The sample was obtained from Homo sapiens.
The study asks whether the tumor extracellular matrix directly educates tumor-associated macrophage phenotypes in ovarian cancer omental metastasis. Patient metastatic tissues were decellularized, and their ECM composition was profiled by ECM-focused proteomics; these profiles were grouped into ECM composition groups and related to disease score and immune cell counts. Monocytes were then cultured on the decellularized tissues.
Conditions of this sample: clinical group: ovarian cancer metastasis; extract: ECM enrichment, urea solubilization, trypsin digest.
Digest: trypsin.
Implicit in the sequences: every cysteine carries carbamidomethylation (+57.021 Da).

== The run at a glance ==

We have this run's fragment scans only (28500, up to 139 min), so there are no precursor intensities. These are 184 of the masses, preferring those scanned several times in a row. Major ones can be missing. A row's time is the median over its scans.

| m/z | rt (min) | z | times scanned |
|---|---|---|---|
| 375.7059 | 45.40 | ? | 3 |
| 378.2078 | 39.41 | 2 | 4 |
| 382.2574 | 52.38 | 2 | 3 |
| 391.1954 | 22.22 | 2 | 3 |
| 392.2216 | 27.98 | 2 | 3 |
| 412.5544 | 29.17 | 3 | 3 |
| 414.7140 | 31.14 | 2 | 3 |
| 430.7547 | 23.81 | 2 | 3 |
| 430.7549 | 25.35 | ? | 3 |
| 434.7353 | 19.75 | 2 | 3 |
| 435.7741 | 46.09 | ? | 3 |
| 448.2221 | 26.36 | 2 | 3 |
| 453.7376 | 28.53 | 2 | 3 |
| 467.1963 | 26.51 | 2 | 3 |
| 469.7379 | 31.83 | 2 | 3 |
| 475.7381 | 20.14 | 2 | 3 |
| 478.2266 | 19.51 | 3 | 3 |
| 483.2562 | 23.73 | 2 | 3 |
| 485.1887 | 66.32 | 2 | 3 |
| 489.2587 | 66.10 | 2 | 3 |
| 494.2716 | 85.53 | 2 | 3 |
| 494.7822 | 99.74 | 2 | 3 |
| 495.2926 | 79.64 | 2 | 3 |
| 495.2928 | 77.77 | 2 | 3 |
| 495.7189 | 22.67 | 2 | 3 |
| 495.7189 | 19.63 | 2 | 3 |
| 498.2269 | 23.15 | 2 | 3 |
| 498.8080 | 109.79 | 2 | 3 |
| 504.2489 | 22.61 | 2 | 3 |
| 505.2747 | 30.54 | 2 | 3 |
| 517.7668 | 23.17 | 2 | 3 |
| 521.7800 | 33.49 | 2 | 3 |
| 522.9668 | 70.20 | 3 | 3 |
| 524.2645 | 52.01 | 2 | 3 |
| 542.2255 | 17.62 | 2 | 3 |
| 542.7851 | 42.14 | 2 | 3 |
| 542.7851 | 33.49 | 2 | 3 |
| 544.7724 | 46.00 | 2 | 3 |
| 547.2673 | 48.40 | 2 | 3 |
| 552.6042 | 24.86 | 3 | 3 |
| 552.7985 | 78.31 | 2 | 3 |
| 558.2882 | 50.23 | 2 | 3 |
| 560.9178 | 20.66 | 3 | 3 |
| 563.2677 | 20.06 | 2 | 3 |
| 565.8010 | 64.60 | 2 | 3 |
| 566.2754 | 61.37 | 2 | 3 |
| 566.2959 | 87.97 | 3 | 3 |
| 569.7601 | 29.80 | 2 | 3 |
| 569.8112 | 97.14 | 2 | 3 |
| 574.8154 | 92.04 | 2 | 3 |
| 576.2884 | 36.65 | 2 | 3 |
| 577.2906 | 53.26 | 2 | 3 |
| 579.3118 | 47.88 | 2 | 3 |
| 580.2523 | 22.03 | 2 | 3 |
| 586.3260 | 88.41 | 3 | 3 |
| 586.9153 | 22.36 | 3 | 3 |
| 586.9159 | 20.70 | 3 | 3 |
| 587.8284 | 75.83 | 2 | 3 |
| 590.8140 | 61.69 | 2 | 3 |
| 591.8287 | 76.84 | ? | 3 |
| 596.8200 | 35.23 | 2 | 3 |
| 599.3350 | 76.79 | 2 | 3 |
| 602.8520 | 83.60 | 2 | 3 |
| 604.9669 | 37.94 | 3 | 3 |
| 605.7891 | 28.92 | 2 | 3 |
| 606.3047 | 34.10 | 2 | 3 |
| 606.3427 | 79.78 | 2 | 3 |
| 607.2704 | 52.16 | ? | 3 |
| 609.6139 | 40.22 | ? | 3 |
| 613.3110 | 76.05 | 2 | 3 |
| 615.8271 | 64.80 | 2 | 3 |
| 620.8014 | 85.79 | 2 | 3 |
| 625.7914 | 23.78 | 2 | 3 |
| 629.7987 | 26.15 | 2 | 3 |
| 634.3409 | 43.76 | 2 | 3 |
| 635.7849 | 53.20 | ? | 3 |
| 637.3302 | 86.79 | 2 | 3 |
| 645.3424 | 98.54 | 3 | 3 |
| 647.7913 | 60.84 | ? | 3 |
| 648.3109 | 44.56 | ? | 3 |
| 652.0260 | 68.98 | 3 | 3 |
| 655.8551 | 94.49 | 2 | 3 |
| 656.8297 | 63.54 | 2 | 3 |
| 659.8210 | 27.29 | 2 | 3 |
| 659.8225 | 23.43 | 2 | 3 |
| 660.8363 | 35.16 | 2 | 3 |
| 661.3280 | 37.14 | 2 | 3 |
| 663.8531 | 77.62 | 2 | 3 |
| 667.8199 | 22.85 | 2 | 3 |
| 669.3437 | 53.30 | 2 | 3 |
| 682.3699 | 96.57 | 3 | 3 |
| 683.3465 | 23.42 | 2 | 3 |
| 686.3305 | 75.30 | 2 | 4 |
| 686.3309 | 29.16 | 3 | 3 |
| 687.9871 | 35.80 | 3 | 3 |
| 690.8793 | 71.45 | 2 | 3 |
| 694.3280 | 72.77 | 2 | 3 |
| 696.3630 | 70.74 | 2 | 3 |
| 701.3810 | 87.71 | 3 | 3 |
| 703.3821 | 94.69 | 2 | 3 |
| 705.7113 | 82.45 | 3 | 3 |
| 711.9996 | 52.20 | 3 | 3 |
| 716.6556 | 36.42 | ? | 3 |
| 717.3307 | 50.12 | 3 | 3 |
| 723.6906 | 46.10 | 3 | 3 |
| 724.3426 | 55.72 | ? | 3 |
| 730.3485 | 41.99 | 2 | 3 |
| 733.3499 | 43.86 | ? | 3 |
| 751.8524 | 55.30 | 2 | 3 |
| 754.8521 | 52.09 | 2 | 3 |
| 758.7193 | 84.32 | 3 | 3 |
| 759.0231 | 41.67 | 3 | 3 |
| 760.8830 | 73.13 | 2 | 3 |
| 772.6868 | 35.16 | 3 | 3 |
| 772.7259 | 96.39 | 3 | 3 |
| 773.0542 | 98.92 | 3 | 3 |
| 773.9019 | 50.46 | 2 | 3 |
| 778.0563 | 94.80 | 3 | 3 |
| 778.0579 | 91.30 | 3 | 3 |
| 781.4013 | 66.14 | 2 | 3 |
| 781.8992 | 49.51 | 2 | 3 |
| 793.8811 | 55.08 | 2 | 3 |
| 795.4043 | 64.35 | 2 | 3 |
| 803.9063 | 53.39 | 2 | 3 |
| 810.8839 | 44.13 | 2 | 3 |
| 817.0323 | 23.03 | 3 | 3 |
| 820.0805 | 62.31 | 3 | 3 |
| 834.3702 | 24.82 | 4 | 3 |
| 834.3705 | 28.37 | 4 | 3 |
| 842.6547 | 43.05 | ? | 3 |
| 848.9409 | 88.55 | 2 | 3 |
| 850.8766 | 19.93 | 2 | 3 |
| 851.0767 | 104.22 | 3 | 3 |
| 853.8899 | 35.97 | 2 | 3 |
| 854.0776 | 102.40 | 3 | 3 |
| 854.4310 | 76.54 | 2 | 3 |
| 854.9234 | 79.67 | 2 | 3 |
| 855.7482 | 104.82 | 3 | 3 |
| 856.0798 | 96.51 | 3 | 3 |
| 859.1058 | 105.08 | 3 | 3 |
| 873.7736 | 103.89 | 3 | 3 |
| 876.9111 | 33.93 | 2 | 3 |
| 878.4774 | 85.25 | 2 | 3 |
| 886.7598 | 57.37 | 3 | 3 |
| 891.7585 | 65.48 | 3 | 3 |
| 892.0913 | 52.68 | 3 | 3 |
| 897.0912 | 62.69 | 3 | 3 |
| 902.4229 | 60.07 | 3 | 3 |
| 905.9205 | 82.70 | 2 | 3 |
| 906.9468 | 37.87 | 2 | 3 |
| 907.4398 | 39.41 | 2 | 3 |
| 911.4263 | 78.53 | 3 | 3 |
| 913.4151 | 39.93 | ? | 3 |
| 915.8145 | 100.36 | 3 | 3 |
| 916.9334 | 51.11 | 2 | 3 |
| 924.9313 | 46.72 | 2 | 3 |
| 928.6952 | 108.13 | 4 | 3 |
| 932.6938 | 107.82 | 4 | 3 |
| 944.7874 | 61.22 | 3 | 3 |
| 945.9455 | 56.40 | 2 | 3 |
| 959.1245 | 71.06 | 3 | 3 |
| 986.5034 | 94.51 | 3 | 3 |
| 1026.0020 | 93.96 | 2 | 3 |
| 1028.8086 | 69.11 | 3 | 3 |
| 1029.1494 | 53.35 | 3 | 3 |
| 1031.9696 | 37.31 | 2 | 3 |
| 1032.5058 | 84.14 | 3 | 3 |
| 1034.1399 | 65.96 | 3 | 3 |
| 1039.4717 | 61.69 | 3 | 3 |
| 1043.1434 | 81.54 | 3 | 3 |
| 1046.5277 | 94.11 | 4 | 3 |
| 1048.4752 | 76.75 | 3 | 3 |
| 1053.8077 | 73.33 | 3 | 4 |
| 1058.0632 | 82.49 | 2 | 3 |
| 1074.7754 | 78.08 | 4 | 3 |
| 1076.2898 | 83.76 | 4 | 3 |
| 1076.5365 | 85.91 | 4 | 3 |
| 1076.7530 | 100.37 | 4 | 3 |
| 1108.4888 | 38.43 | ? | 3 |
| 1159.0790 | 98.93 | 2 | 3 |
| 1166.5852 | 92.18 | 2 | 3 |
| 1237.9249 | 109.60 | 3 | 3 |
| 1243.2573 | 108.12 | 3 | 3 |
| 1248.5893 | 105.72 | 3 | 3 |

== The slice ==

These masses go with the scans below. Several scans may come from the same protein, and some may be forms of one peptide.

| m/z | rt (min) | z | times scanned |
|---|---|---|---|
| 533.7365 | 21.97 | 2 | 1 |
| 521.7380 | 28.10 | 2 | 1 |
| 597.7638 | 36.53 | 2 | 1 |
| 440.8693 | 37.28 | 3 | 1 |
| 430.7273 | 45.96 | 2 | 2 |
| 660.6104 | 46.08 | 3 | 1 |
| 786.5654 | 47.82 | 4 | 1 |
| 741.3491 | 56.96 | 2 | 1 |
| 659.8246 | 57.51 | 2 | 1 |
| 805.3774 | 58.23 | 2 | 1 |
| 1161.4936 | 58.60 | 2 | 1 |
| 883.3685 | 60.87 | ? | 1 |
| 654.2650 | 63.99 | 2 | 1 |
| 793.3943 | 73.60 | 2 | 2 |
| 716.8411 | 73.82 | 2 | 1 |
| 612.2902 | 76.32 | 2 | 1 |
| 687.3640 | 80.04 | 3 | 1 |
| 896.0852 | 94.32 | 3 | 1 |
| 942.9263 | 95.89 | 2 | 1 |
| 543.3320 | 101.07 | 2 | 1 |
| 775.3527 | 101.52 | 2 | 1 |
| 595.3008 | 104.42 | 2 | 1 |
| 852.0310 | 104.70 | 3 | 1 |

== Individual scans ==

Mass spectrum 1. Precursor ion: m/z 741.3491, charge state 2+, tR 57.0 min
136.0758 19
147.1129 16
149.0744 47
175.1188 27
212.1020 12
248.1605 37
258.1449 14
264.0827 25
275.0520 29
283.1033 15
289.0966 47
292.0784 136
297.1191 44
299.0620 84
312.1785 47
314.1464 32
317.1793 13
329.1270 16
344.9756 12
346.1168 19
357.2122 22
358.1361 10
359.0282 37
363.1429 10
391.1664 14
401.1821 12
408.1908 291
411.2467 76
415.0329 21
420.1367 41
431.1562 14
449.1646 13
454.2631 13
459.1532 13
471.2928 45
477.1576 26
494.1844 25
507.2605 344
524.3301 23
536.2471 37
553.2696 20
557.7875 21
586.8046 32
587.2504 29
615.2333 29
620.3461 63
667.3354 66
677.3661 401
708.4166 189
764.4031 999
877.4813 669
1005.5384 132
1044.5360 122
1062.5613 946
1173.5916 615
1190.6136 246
Best hit: MCQGQLSGIVCTK
How sure: 99%
Peak identities:
147.1129	y1
248.1605	y2
258.1449	LSG internal
264.0827	a2
289.0966	CQ internal
292.0784	b2
314.1464	QGQ internal
346.1168	CQG internal
357.2122	SGIV internal
391.1664	y3-NH3
408.1908	y3
420.1367	b3
449.1646	a4
477.1576	b4
507.2605	y4
586.8046	y11-H2O²⁺
620.3461	y5
677.3661	y6
764.4031	y7
877.4813	y8
1005.5384	y9
1062.5613	y10
1173.5916	y11-NH3
1190.6136	y11

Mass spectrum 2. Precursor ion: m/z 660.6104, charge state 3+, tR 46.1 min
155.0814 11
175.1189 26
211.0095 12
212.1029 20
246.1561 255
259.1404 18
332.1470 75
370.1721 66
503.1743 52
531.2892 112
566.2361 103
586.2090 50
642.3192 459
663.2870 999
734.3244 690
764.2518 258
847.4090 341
Best hit: PNMCTCPSGQIAPSCGSR
How sure: 90%
Peak identities:
175.1189	y1
212.1029	b2
332.1470	y6²⁺
370.1721	PSGQ internal
503.1743	b4
566.2361	y5
586.2090	b5-H2O
663.2870	y6
734.3244	y7
764.2518	b6
847.4090	y8

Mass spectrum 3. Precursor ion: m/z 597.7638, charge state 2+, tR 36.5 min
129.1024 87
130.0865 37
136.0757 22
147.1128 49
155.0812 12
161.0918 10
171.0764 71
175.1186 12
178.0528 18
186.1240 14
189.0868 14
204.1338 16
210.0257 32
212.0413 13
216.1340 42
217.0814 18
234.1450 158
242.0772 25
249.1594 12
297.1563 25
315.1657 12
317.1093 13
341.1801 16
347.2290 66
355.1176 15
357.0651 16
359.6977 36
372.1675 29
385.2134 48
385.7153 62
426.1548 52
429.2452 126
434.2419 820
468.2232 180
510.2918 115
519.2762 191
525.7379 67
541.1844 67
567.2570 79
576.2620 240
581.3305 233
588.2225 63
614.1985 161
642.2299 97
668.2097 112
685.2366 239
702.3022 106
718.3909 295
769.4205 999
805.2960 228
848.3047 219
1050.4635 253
Best hit: [+43.0058]-TDGCHAYLSK
How sure: 90%
Peak identities:
129.1024	y1-H2O
130.0865	y1-NH3
136.0757	Imm-Y
147.1128	y1
216.1340	y2-H2O
234.1450	y2
242.0772	b2-H2O
317.1093	b3
347.2290	y3
355.1176	GCH internal
359.6977	y6²⁺
372.1675	HAY internal
426.1548	GCHA internal
468.2232	y8²⁺
510.2918	y4
525.7379	y9²⁺
581.3305	y5
614.1985	b5
685.2366	b6
718.3909	y6
848.3047	b7
1050.4635	y9

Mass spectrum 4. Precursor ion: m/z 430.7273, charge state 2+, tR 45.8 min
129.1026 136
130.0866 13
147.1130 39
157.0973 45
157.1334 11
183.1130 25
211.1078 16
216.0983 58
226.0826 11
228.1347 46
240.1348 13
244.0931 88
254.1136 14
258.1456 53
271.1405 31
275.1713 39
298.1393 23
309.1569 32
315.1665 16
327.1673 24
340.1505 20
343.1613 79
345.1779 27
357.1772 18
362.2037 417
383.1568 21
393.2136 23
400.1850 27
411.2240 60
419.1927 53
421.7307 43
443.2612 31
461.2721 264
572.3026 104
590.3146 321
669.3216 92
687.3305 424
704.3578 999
Best hit: [+43.0058]-LNEVSQK
How sure: 80%
Peak identities:
129.1026	a1
130.0866	y1-NH3
147.1130	y1
157.0973	b1
216.0983	SQ internal
226.0826	NE-H2O internal
244.0931	NE internal
254.1136	b2-NH3
258.1456	y2-NH3
271.1405	b2
275.1713	y2
315.1665	VSQ internal
343.1613	NEV internal
345.1779	y3-NH3
362.2037	y3
383.1568	b3-NH3
400.1850	b3
443.2612	y4-H2O
461.2721	y4
572.3026	y5-H2O
590.3146	y5
687.3305	y6-NH3
704.3578	y6

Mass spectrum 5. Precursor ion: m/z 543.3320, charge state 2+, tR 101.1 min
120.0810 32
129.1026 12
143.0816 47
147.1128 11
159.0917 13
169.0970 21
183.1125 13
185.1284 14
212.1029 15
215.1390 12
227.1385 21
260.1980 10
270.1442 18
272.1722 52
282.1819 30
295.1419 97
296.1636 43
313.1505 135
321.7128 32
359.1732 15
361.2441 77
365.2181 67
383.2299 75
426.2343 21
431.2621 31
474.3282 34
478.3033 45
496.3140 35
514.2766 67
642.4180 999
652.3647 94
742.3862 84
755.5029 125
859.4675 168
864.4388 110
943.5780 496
Best hit: [+43.0058]-VSTLPAITLK
How sure: 90%
Peak identities:
129.1026	y1-H2O
143.0816	b1
147.1128	y1
169.0970	PA internal
185.1284	AI internal
212.1029	b2-H2O
215.1390	TL internal
260.1980	y2
282.1819	LPA internal
313.1505	b3-H2O
321.7128	y6²⁺
361.2441	y3
383.2299	TLPA internal
426.2343	b4-H2O
474.3282	y4
496.3140	PAITL internal
642.4180	y6
755.5029	y7
943.5780	y9

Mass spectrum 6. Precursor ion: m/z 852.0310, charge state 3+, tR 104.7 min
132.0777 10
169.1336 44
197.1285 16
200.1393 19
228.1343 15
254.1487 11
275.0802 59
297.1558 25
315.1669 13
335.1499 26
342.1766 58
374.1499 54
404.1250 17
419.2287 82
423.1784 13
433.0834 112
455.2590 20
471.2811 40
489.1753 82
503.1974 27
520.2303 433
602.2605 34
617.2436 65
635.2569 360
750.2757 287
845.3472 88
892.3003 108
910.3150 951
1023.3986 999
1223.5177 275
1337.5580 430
Best hit: NCVDINECVLNSLLCDN[+0.9840]GQCR
How sure: 98%
Peak identities:
200.1393	IN-CO internal
228.1343	IN internal
275.0802	b2
297.1558	LNS-H2O internal
315.1669	LNS internal
335.1499	y2
374.1499	b3
404.1250	NEC internal
489.1753	b4
520.2303	y4
602.2605	b5
635.2569	y5
845.3472	b7
892.3003	y7-H2O
910.3150	y7
1023.3986	y8
1223.5177	y10
1337.5580	y11

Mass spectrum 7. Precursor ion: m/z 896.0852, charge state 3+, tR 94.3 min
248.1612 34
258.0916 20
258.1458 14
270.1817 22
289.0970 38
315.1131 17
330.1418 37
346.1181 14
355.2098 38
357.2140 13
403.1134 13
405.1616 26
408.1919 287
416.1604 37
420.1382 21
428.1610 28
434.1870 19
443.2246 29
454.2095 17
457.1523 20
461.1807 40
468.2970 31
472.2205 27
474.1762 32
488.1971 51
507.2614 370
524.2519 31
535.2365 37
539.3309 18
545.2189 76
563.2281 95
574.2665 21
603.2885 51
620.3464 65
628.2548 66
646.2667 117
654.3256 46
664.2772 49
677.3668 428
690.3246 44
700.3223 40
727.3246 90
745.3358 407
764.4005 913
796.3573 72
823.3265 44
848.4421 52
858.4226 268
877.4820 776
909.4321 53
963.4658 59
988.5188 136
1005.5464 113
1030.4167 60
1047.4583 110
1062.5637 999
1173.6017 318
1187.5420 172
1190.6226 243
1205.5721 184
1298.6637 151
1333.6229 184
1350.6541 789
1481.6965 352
Compared with scan 1, the neutral mass is about 1204.55 Da heavier. The peaks in common include that scan's y4, y5, y6, y7, y8, y9, y10 and y11.
Best hit: TGPCFTVISNQMCQGQLSGIVCTK
How sure: 99%
Peak identities:
248.1612	y2
258.0916	PC internal
258.1458	LSG internal
270.1817	GIV internal
289.0970	CQ internal
315.1131	GPC internal
330.1418	SNQ internal
346.1181	CQG internal
357.2140	SGIV internal
405.1616	PCF internal
408.1919	y3
416.1604	b4
420.1382	QMC internal
443.2246	ISNQ internal
461.1807	SNQM internal
474.1762	CQGQ internal
507.2614	y4
535.2365	a5
545.2189	b5-H2O
563.2281	b5
620.3464	y5
646.2667	b6-H2O
664.2772	b6
677.3668	y6
745.3358	b7-H2O
764.4005	y7
858.4226	b8-H2O
877.4820	y8
963.4658	b9
988.5188	y9-NH3
1005.5464	y9
1062.5637	y10
1173.6017	y11-NH3
1190.6226	y11
1205.5721	b11
1333.6229	y12-NH3
1350.6541	y12
1481.6965	y13

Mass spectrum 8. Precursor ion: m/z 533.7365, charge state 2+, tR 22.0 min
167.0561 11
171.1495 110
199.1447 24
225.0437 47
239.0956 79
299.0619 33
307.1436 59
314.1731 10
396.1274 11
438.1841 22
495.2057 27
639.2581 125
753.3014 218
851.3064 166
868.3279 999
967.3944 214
Best hit: VVDNGSGMCK
How sure: 99%
Peak identities:
171.1495	a2
199.1447	b2
307.1436	y2
314.1731	b3
438.1841	y3
495.2057	y4
639.2581	y6
753.3014	y7
851.3064	y8-NH3
868.3279	y8
967.3944	y9

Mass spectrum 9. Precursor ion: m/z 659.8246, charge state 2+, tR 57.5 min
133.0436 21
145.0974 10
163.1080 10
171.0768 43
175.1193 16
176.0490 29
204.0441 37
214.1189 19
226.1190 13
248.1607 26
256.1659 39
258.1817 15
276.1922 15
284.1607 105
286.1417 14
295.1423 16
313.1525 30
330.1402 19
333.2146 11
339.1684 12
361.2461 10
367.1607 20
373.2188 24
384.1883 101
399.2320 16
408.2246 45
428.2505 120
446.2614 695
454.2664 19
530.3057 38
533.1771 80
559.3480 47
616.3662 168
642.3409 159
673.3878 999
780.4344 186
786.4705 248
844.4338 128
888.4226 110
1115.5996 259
Best hit: [+43.0058]-CSNQLPQSITK
How sure: 90%
Peak identities:
133.0436	Imm-C(cam)
176.0490	a1
204.0441	b1
226.1190	PQ internal
248.1607	y2
295.1423	PQS-H2O internal
313.1525	PQS internal
330.1402	SNQ internal
361.2461	y3
533.1771	b4
673.3878	y6
786.4705	y7
1115.5996	y10

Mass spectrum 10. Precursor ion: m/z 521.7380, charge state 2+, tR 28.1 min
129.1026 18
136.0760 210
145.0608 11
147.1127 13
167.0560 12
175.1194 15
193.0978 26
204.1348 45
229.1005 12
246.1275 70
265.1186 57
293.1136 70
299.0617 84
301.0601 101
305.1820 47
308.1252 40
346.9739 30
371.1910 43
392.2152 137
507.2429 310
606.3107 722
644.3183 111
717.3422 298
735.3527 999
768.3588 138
Best hit: SGYEVDSTGK
How sure: 99%
Peak identities:
129.1026	y1-H2O
136.0760	Imm-Y
145.0608	b2
147.1127	y1
204.1348	y2
265.1186	YE-CO internal
293.1136	YE internal
305.1820	y3
308.1252	b3
392.2152	y4
507.2429	y5
606.3107	y6
717.3422	y7-H2O
735.3527	y7

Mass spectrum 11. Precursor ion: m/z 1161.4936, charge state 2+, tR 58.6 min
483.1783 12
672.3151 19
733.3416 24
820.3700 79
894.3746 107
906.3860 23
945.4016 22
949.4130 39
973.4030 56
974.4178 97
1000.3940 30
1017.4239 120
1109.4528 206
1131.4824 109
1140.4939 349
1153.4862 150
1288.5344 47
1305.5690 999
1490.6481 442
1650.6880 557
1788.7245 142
Best hit: [+43.0058]-GYIGTHCGQPVCESGCLNGGR
How sure: 35%
Peak identities:
483.1783	HCGQ internal
672.3151	b6
733.3416	y7
820.3700	y8
894.3746	y16²⁺
949.4130	y9
973.4030	y18²⁺
1000.3940	b9-NH3
1017.4239	b9
1109.4528	y10
1288.5344	y12-NH3
1305.5690	y12
1490.6481	y14
1650.6880	y15

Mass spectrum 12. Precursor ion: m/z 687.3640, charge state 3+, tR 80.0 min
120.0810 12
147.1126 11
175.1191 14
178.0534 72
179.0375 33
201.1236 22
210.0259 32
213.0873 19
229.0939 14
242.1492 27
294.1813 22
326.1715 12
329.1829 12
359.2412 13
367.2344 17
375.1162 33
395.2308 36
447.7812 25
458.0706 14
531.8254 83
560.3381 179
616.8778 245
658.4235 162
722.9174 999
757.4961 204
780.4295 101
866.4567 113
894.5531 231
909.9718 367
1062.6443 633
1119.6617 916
Best hit: AGLSGDDPDLGPAHVVTVIAR
How sure: 99%
Peak identities:
175.1191	y1
201.1236	LS internal
213.0873	DP internal
242.1492	b3
326.1715	PDL internal
329.1829	b4
359.2412	y3
375.1162	SGDD internal
447.7812	y8²⁺
531.8254	y10²⁺
560.3381	y11²⁺
616.8778	y12²⁺
658.4235	y6
722.9174	y14²⁺
757.4961	y7
780.4295	y15²⁺
866.4567	y17²⁺
894.5531	y8
909.9718	y18²⁺
1062.6443	y10
1119.6617	y11

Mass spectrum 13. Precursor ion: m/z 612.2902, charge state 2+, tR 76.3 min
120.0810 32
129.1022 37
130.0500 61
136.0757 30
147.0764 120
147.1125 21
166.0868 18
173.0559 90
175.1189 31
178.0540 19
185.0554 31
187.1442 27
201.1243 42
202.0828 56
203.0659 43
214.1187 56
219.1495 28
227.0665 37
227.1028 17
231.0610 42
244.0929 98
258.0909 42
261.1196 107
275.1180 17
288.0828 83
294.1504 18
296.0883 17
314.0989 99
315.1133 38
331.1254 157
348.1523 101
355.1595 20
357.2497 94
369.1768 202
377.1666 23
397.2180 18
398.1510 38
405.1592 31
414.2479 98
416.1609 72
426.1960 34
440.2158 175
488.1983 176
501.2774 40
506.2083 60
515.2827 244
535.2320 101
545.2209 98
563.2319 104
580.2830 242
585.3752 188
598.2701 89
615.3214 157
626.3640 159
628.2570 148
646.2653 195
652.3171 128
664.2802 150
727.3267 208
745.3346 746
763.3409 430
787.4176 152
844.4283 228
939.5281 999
Against scan 7, this peptide measures about 1462.67 Da lighter. The peaks in common include that scan's b4, b5 and b6.
Best hit: TGPCFTVISNQ
How sure: 99%
Peak identities:
120.0810	Imm-F
130.0500	y1-NH3
147.0764	y1
244.0929	y2-NH3
261.1196	y2
315.1133	GPC internal
331.1254	y3-NH3
348.1523	y3
398.1510	b4-H2O
405.1592	PCF internal
416.1609	b4
506.2083	PCFT internal
535.2320	a5
545.2209	b5-H2O
563.2319	b5
646.2653	b6-H2O
664.2802	b6
745.3346	b7-H2O
763.3409	b7

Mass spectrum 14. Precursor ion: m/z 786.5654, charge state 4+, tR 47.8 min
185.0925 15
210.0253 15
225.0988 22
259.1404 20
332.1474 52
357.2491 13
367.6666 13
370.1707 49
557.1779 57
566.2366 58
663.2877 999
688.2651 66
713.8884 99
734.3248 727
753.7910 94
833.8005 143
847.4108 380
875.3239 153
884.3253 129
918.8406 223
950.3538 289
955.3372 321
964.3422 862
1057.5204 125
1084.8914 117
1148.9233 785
Against scan 2, this peptide measures about 1163.42 Da heavier. The peaks in common include that scan's y5, y6, y6²⁺, y7 and y8.
Best hit: HSCGDGFCSRPNMCTCPSGQIAPSCGSR
How sure: 90%
Peak identities:
185.0925	PS internal
225.0988	b2
332.1474	y6²⁺
367.6666	y7²⁺
370.1707	PSGQ internal
557.1779	b5
566.2366	y5
663.2877	y6
688.2651	b12²⁺
734.3248	y7
753.7910	b13²⁺
833.8005	b14²⁺
847.4108	y8
875.3239	b15-H2O²⁺
884.3253	b15²⁺
955.3372	b16-H2O²⁺
964.3422	b16²⁺
1084.8914	b19²⁺
1148.9233	b20²⁺

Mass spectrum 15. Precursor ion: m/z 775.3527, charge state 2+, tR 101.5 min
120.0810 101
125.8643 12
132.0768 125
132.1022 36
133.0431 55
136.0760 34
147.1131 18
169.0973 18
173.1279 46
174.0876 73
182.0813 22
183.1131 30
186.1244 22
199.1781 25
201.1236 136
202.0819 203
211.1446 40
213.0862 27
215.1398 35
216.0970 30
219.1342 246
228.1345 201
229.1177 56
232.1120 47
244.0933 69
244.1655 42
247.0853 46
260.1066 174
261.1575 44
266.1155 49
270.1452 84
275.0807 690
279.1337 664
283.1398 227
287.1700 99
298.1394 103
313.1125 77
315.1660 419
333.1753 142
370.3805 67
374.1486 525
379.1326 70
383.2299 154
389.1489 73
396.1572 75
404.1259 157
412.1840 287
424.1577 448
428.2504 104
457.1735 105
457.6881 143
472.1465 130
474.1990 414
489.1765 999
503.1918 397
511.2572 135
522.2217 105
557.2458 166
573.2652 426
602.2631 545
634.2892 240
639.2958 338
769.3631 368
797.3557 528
Against scan 6, this peptide measures about 1004.38 Da lighter. Shared peaks include that scan's b2, b3, b4 and b5. Shifted by that mass: that scan's y10 to 219.1342 (y2 here), y11 to 333.1753 (y3 here).
Best hit: NCVDINECVLNSL
How sure: 99%
Peak identities:
132.1022	y1
133.0431	Imm-C(cam)
201.1236	y2-H2O
219.1342	y2
247.0853	a2
275.0807	b2
315.1660	y3-H2O
333.1753	y3
374.1486	b3
389.1489	ECV internal
404.1259	NEC internal
428.2504	y4-H2O
472.1465	b4-NH3
489.1765	b4
503.1918	NECV internal
602.2631	b5

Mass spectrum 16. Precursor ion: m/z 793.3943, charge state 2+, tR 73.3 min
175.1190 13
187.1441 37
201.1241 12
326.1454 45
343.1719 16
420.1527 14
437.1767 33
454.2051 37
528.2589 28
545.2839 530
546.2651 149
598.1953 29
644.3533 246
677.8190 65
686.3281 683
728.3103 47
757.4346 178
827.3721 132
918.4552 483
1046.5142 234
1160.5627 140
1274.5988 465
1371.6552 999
Best hit: TLPGGNQ[+0.9840]CIVPICR
How sure: 85%
Peak identities:
175.1190	y1
187.1441	a2
326.1454	PGGN internal
528.2589	y4-NH3
545.2839	y4
644.3533	y5
677.8190	y12-NH3²⁺
686.3281	y12²⁺
757.4346	y6
1046.5142	y8
1160.5627	y9
1274.5988	y11
1371.6552	y12

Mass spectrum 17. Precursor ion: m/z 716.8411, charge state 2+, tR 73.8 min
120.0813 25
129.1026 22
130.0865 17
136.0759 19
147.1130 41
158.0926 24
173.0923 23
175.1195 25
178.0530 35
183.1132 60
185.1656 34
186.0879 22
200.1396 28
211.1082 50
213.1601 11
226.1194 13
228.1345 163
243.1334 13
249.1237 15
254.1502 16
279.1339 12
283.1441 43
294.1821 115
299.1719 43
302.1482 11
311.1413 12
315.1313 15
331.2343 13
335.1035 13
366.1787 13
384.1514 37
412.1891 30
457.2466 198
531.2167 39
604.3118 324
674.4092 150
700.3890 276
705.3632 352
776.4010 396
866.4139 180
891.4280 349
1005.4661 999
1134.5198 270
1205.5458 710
Best hit: LNAENN[+0.9840]ATFYFK
How sure: 98%
Peak identities:
120.0813	Imm-F
129.1026	y1-H2O
130.0865	y1-NH3
136.0759	Imm-Y
147.1130	y1
158.0926	NA-CO internal
173.0923	AT internal
186.0879	NA internal
200.1396	a2
211.1082	b2-NH3
228.1345	b2
249.1237	TF internal
283.1441	FY-CO internal
294.1821	y2
299.1719	b3
311.1413	FY internal
315.1313	NAE internal
412.1891	TFY internal
457.2466	y3
604.3118	y4
705.3632	y5
776.4010	y6
891.4280	y7
1005.4661	y8
1134.5198	y9
1205.5458	y10

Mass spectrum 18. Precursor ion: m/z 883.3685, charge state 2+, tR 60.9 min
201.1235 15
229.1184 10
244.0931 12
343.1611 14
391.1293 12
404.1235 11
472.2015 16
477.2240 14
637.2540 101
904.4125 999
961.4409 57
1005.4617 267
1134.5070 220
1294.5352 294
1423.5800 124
Best hit: DINECETPGICMNGR
How sure: 99%
Peak identities:
201.1235	a2
229.1184	b2
244.0931	NE internal
343.1611	b3
391.1293	CET internal
404.1235	NEC internal
472.2015	b4
477.2240	y4
637.2540	y5
904.4125	y8
1005.4617	y9
1134.5070	y10
1294.5352	y11
1423.5800	y12

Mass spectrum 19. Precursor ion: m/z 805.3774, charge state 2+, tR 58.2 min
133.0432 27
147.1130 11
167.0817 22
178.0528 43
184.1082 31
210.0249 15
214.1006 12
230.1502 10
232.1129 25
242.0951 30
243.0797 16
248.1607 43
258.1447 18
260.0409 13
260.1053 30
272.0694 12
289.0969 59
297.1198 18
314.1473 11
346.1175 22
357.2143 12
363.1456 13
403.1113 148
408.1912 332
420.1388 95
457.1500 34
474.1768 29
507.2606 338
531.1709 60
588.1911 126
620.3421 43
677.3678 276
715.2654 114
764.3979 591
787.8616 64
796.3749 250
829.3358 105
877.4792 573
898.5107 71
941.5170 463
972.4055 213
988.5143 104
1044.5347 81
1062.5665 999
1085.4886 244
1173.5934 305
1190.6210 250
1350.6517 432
Compared with scan 1, the neutral mass is about 128.06 Da heavier. The peaks in common include that scan's y3, y4, y5, y6, y7, y8, y10 and y11. Moved by the same mass: scan 1's b2 to 420.1388 (b3 here).
Best hit: QMCQGQLSGIVCTK
How sure: 99%
Peak identities:
133.0432	Imm-C(cam)
147.1130	y1
230.1502	y2-H2O
232.1129	a2
242.0951	b2-H2O
243.0797	b2-NH3
248.1607	y2
258.1447	LSG internal
260.1053	b2
289.0969	CQ internal
314.1473	QGQ internal
346.1175	CQG internal
357.2143	SGIV internal
403.1113	b3-NH3
408.1912	y3
420.1388	b3
474.1768	CQGQ internal
507.2606	y4
531.1709	b4-NH3
588.1911	b5-NH3
620.3421	y5
677.3678	y6
715.2654	b6-H2O
764.3979	y7
796.3749	precursor-H2O²⁺
829.3358	b7-NH3
877.4792	y8
972.4055	b9-H2O
988.5143	y9-NH3
1062.5665	y10
1085.4886	b10-H2O
1173.5934	y11-NH3
1190.6210	y11
1350.6517	y12

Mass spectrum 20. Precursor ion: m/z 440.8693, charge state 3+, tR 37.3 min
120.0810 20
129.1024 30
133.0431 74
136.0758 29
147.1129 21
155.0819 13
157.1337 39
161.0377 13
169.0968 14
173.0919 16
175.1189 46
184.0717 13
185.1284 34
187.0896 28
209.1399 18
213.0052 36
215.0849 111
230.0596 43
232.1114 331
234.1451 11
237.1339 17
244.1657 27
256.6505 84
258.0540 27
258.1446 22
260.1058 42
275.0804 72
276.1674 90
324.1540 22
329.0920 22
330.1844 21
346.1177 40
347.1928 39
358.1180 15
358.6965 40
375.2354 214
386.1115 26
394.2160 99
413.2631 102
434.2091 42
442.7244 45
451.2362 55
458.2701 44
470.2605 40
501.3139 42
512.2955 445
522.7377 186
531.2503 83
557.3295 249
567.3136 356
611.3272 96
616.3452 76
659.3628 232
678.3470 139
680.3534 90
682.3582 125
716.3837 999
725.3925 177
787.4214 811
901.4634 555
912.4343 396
Best hit: CVCNAGFHVTR
How sure: 99%
Peak identities:
120.0810	Imm-F
133.0431	a1
175.1189	y1
209.1399	HV-CO internal
232.1114	a2
237.1339	HV internal
256.6505	y4²⁺
260.1058	b2
275.0804	CN internal
276.1674	y2
330.1844	y5²⁺
346.1177	CNA internal
358.6965	y6²⁺
375.2354	y3
394.2160	y7²⁺
442.7244	y8-NH3²⁺
451.2362	y8²⁺
512.2955	y4
522.7377	y9-NH3²⁺
531.2503	y9²⁺
659.3628	y5
716.3837	y6
787.4214	y7
901.4634	y8

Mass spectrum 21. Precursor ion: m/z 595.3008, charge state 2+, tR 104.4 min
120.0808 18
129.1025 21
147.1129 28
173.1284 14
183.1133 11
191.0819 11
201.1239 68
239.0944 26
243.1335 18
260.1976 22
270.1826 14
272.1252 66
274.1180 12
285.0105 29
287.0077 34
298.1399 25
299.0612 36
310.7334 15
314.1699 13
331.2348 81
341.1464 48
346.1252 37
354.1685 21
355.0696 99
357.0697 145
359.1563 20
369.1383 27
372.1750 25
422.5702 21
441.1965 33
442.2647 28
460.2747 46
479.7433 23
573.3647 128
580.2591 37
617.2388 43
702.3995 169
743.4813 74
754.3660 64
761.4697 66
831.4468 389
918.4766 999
Best hit: [+43.0058]-DLSEELEALK
How sure: 85%
Peak identities:
129.1025	y1-H2O
147.1129	y1
173.1284	LS-CO internal
183.1133	LS-H2O internal
201.1239	LS internal
243.1335	EL internal
260.1976	y2
272.1252	b2
314.1699	LEA internal
331.2348	y3
341.1464	b3-H2O
346.1252	SEE internal
354.1685	EEL-H2O internal
359.1563	b3
372.1750	EEL internal
442.2647	y4-H2O
460.2747	y4
573.3647	y5
617.2388	b5
702.3995	y6
831.4468	y7
918.4766	y8

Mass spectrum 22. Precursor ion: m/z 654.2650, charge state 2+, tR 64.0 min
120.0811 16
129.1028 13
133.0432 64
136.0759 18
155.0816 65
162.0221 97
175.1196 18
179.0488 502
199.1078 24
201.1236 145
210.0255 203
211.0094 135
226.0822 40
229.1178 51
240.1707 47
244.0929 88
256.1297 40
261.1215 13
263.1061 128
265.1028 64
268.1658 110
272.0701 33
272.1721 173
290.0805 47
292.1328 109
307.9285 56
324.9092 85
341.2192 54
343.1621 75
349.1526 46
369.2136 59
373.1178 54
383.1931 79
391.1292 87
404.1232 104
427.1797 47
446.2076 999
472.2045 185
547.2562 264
Compared with scan 18, the neutral mass is about 458.21 Da lighter. The peaks in common include scan 18's b2, b3 and b4. Moved by the same mass: scan 18's y5 to 179.0488 (y1 here), y8 to 446.2076 (y4 here), y9 to 547.2562 (y5 here).
Best hit: DINECETPGIC
How sure: 99%
Peak identities:
133.0432	Imm-C(cam)
155.0816	PG internal
179.0488	y1
199.1078	TP internal
201.1236	a2
226.0822	NE-H2O internal
229.1178	b2
244.0929	NE internal
256.1297	TPG internal
268.1658	PGI internal
272.0701	EC-H2O internal
290.0805	EC internal
292.1328	y2
343.1621	b3
349.1526	y3
369.2136	TPGI internal
373.1178	CET-H2O internal
391.1292	CET internal
404.1232	NEC internal
446.2076	y4
472.2045	b4
547.2562	y5

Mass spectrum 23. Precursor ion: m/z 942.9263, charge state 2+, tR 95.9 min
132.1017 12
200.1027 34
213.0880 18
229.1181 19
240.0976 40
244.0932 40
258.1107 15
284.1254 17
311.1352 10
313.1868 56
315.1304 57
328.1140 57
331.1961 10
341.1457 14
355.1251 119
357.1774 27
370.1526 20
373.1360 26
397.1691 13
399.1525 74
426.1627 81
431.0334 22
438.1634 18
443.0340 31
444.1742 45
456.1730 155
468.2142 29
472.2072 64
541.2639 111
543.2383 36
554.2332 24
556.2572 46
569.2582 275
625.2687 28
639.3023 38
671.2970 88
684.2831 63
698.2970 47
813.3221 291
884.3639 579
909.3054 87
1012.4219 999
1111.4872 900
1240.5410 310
Best hit: DPDAGIDEAQVEQDAQAL
How sure: 99%
Peak identities:
132.1017	y1
200.1027	AQ internal
213.0880	b2
229.1181	ID internal
240.0976	EQ-H2O internal
244.0932	QD internal
258.1107	EQ internal
284.1254	PDA internal
313.1868	y3-H2O
315.1304	QDA internal
328.1140	b3
331.1961	y3
341.1457	PDAG internal
355.1251	EQD-H2O internal
357.1774	QVE internal
373.1360	EQD internal
399.1525	b4
438.1634	b5-H2O
444.1742	DEAQ internal
456.1730	b5
472.2072	VEQD internal
541.2639	a6
569.2582	b6
684.2831	b7
813.3221	b8
884.3639	b9
1012.4219	b10
1111.4872	b11
1240.5410	b12

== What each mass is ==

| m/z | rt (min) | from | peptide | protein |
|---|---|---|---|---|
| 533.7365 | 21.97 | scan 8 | VVDNGSGMCK | ACTB (or a close relative) |
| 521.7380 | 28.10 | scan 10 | SGYEVDSTGK | FBN1 |
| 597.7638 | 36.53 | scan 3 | [+43.0058]-TDGCHAYLSK | CAP1 |
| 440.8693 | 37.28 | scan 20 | CVCNAGFHVTR | FBN1 |
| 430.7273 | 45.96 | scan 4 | [+43.0058]-LNEVSQK (uncertain) | FBN1, if the peptide is right |
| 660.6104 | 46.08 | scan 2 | PNMCTCPSGQIAPSCGSR | FBN1 |
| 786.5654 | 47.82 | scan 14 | HSCGDGFCSRPNMCTCPSGQIAPSCGSR | FBN1 |
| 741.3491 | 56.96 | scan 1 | MCQGQLSGIVCTK | FBN1 |
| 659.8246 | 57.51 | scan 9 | [+43.0058]-CSNQLPQSITK | FBN1 |
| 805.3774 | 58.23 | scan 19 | QMCQGQLSGIVCTK | FBN1 |
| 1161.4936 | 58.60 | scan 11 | [+43.0058]-GYIGTHCGQPVCESGCLNGGR (only a guess) | FBN1, if the peptide is right |
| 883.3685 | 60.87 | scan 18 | DINECETPGICMNGR | FBN1 |
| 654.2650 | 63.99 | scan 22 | DINECETPGIC | FBN1 |
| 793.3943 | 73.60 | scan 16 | TLPGGNQ[+0.9840]CIVPICR | FBN1 (or a close relative) |
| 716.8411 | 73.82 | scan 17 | LNAENN[+0.9840]ATFYFK | KNG1 |
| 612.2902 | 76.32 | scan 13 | TGPCFTVISNQ | FBN1 |
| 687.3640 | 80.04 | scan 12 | AGLSGDDPDLGPAHVVTVIAR | TMEM43 |
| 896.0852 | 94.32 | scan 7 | TGPCFTVISNQMCQGQLSGIVCTK | FBN1 |
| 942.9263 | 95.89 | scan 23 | DPDAGIDEAQVEQDAQAL | ANXA5 |
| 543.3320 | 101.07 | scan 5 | [+43.0058]-VSTLPAITLK | CTSD |
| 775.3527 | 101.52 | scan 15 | NCVDINECVLNSL | FBN1 |
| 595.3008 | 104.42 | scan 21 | [+43.0058]-DLSEELEALK | MYH10 |
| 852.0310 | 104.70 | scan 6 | NCVDINECVLNSLLCDN[+0.9840]GQCR | FBN1 |

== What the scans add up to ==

- Scans 1, 2, 6, 7, 9, 10, 13, 14, 15, 16, 18, 19, 20 and 22: 14 peptides of Fibrillin-1 (FBN1, P35555). These scans cover residues 73-114, 183-206, 345-355, 555-565, 613-627 and 752-782 of its 2871 residues. 1 of the peptides could also come from a close relative. Scans 4 and 11 may belong here too.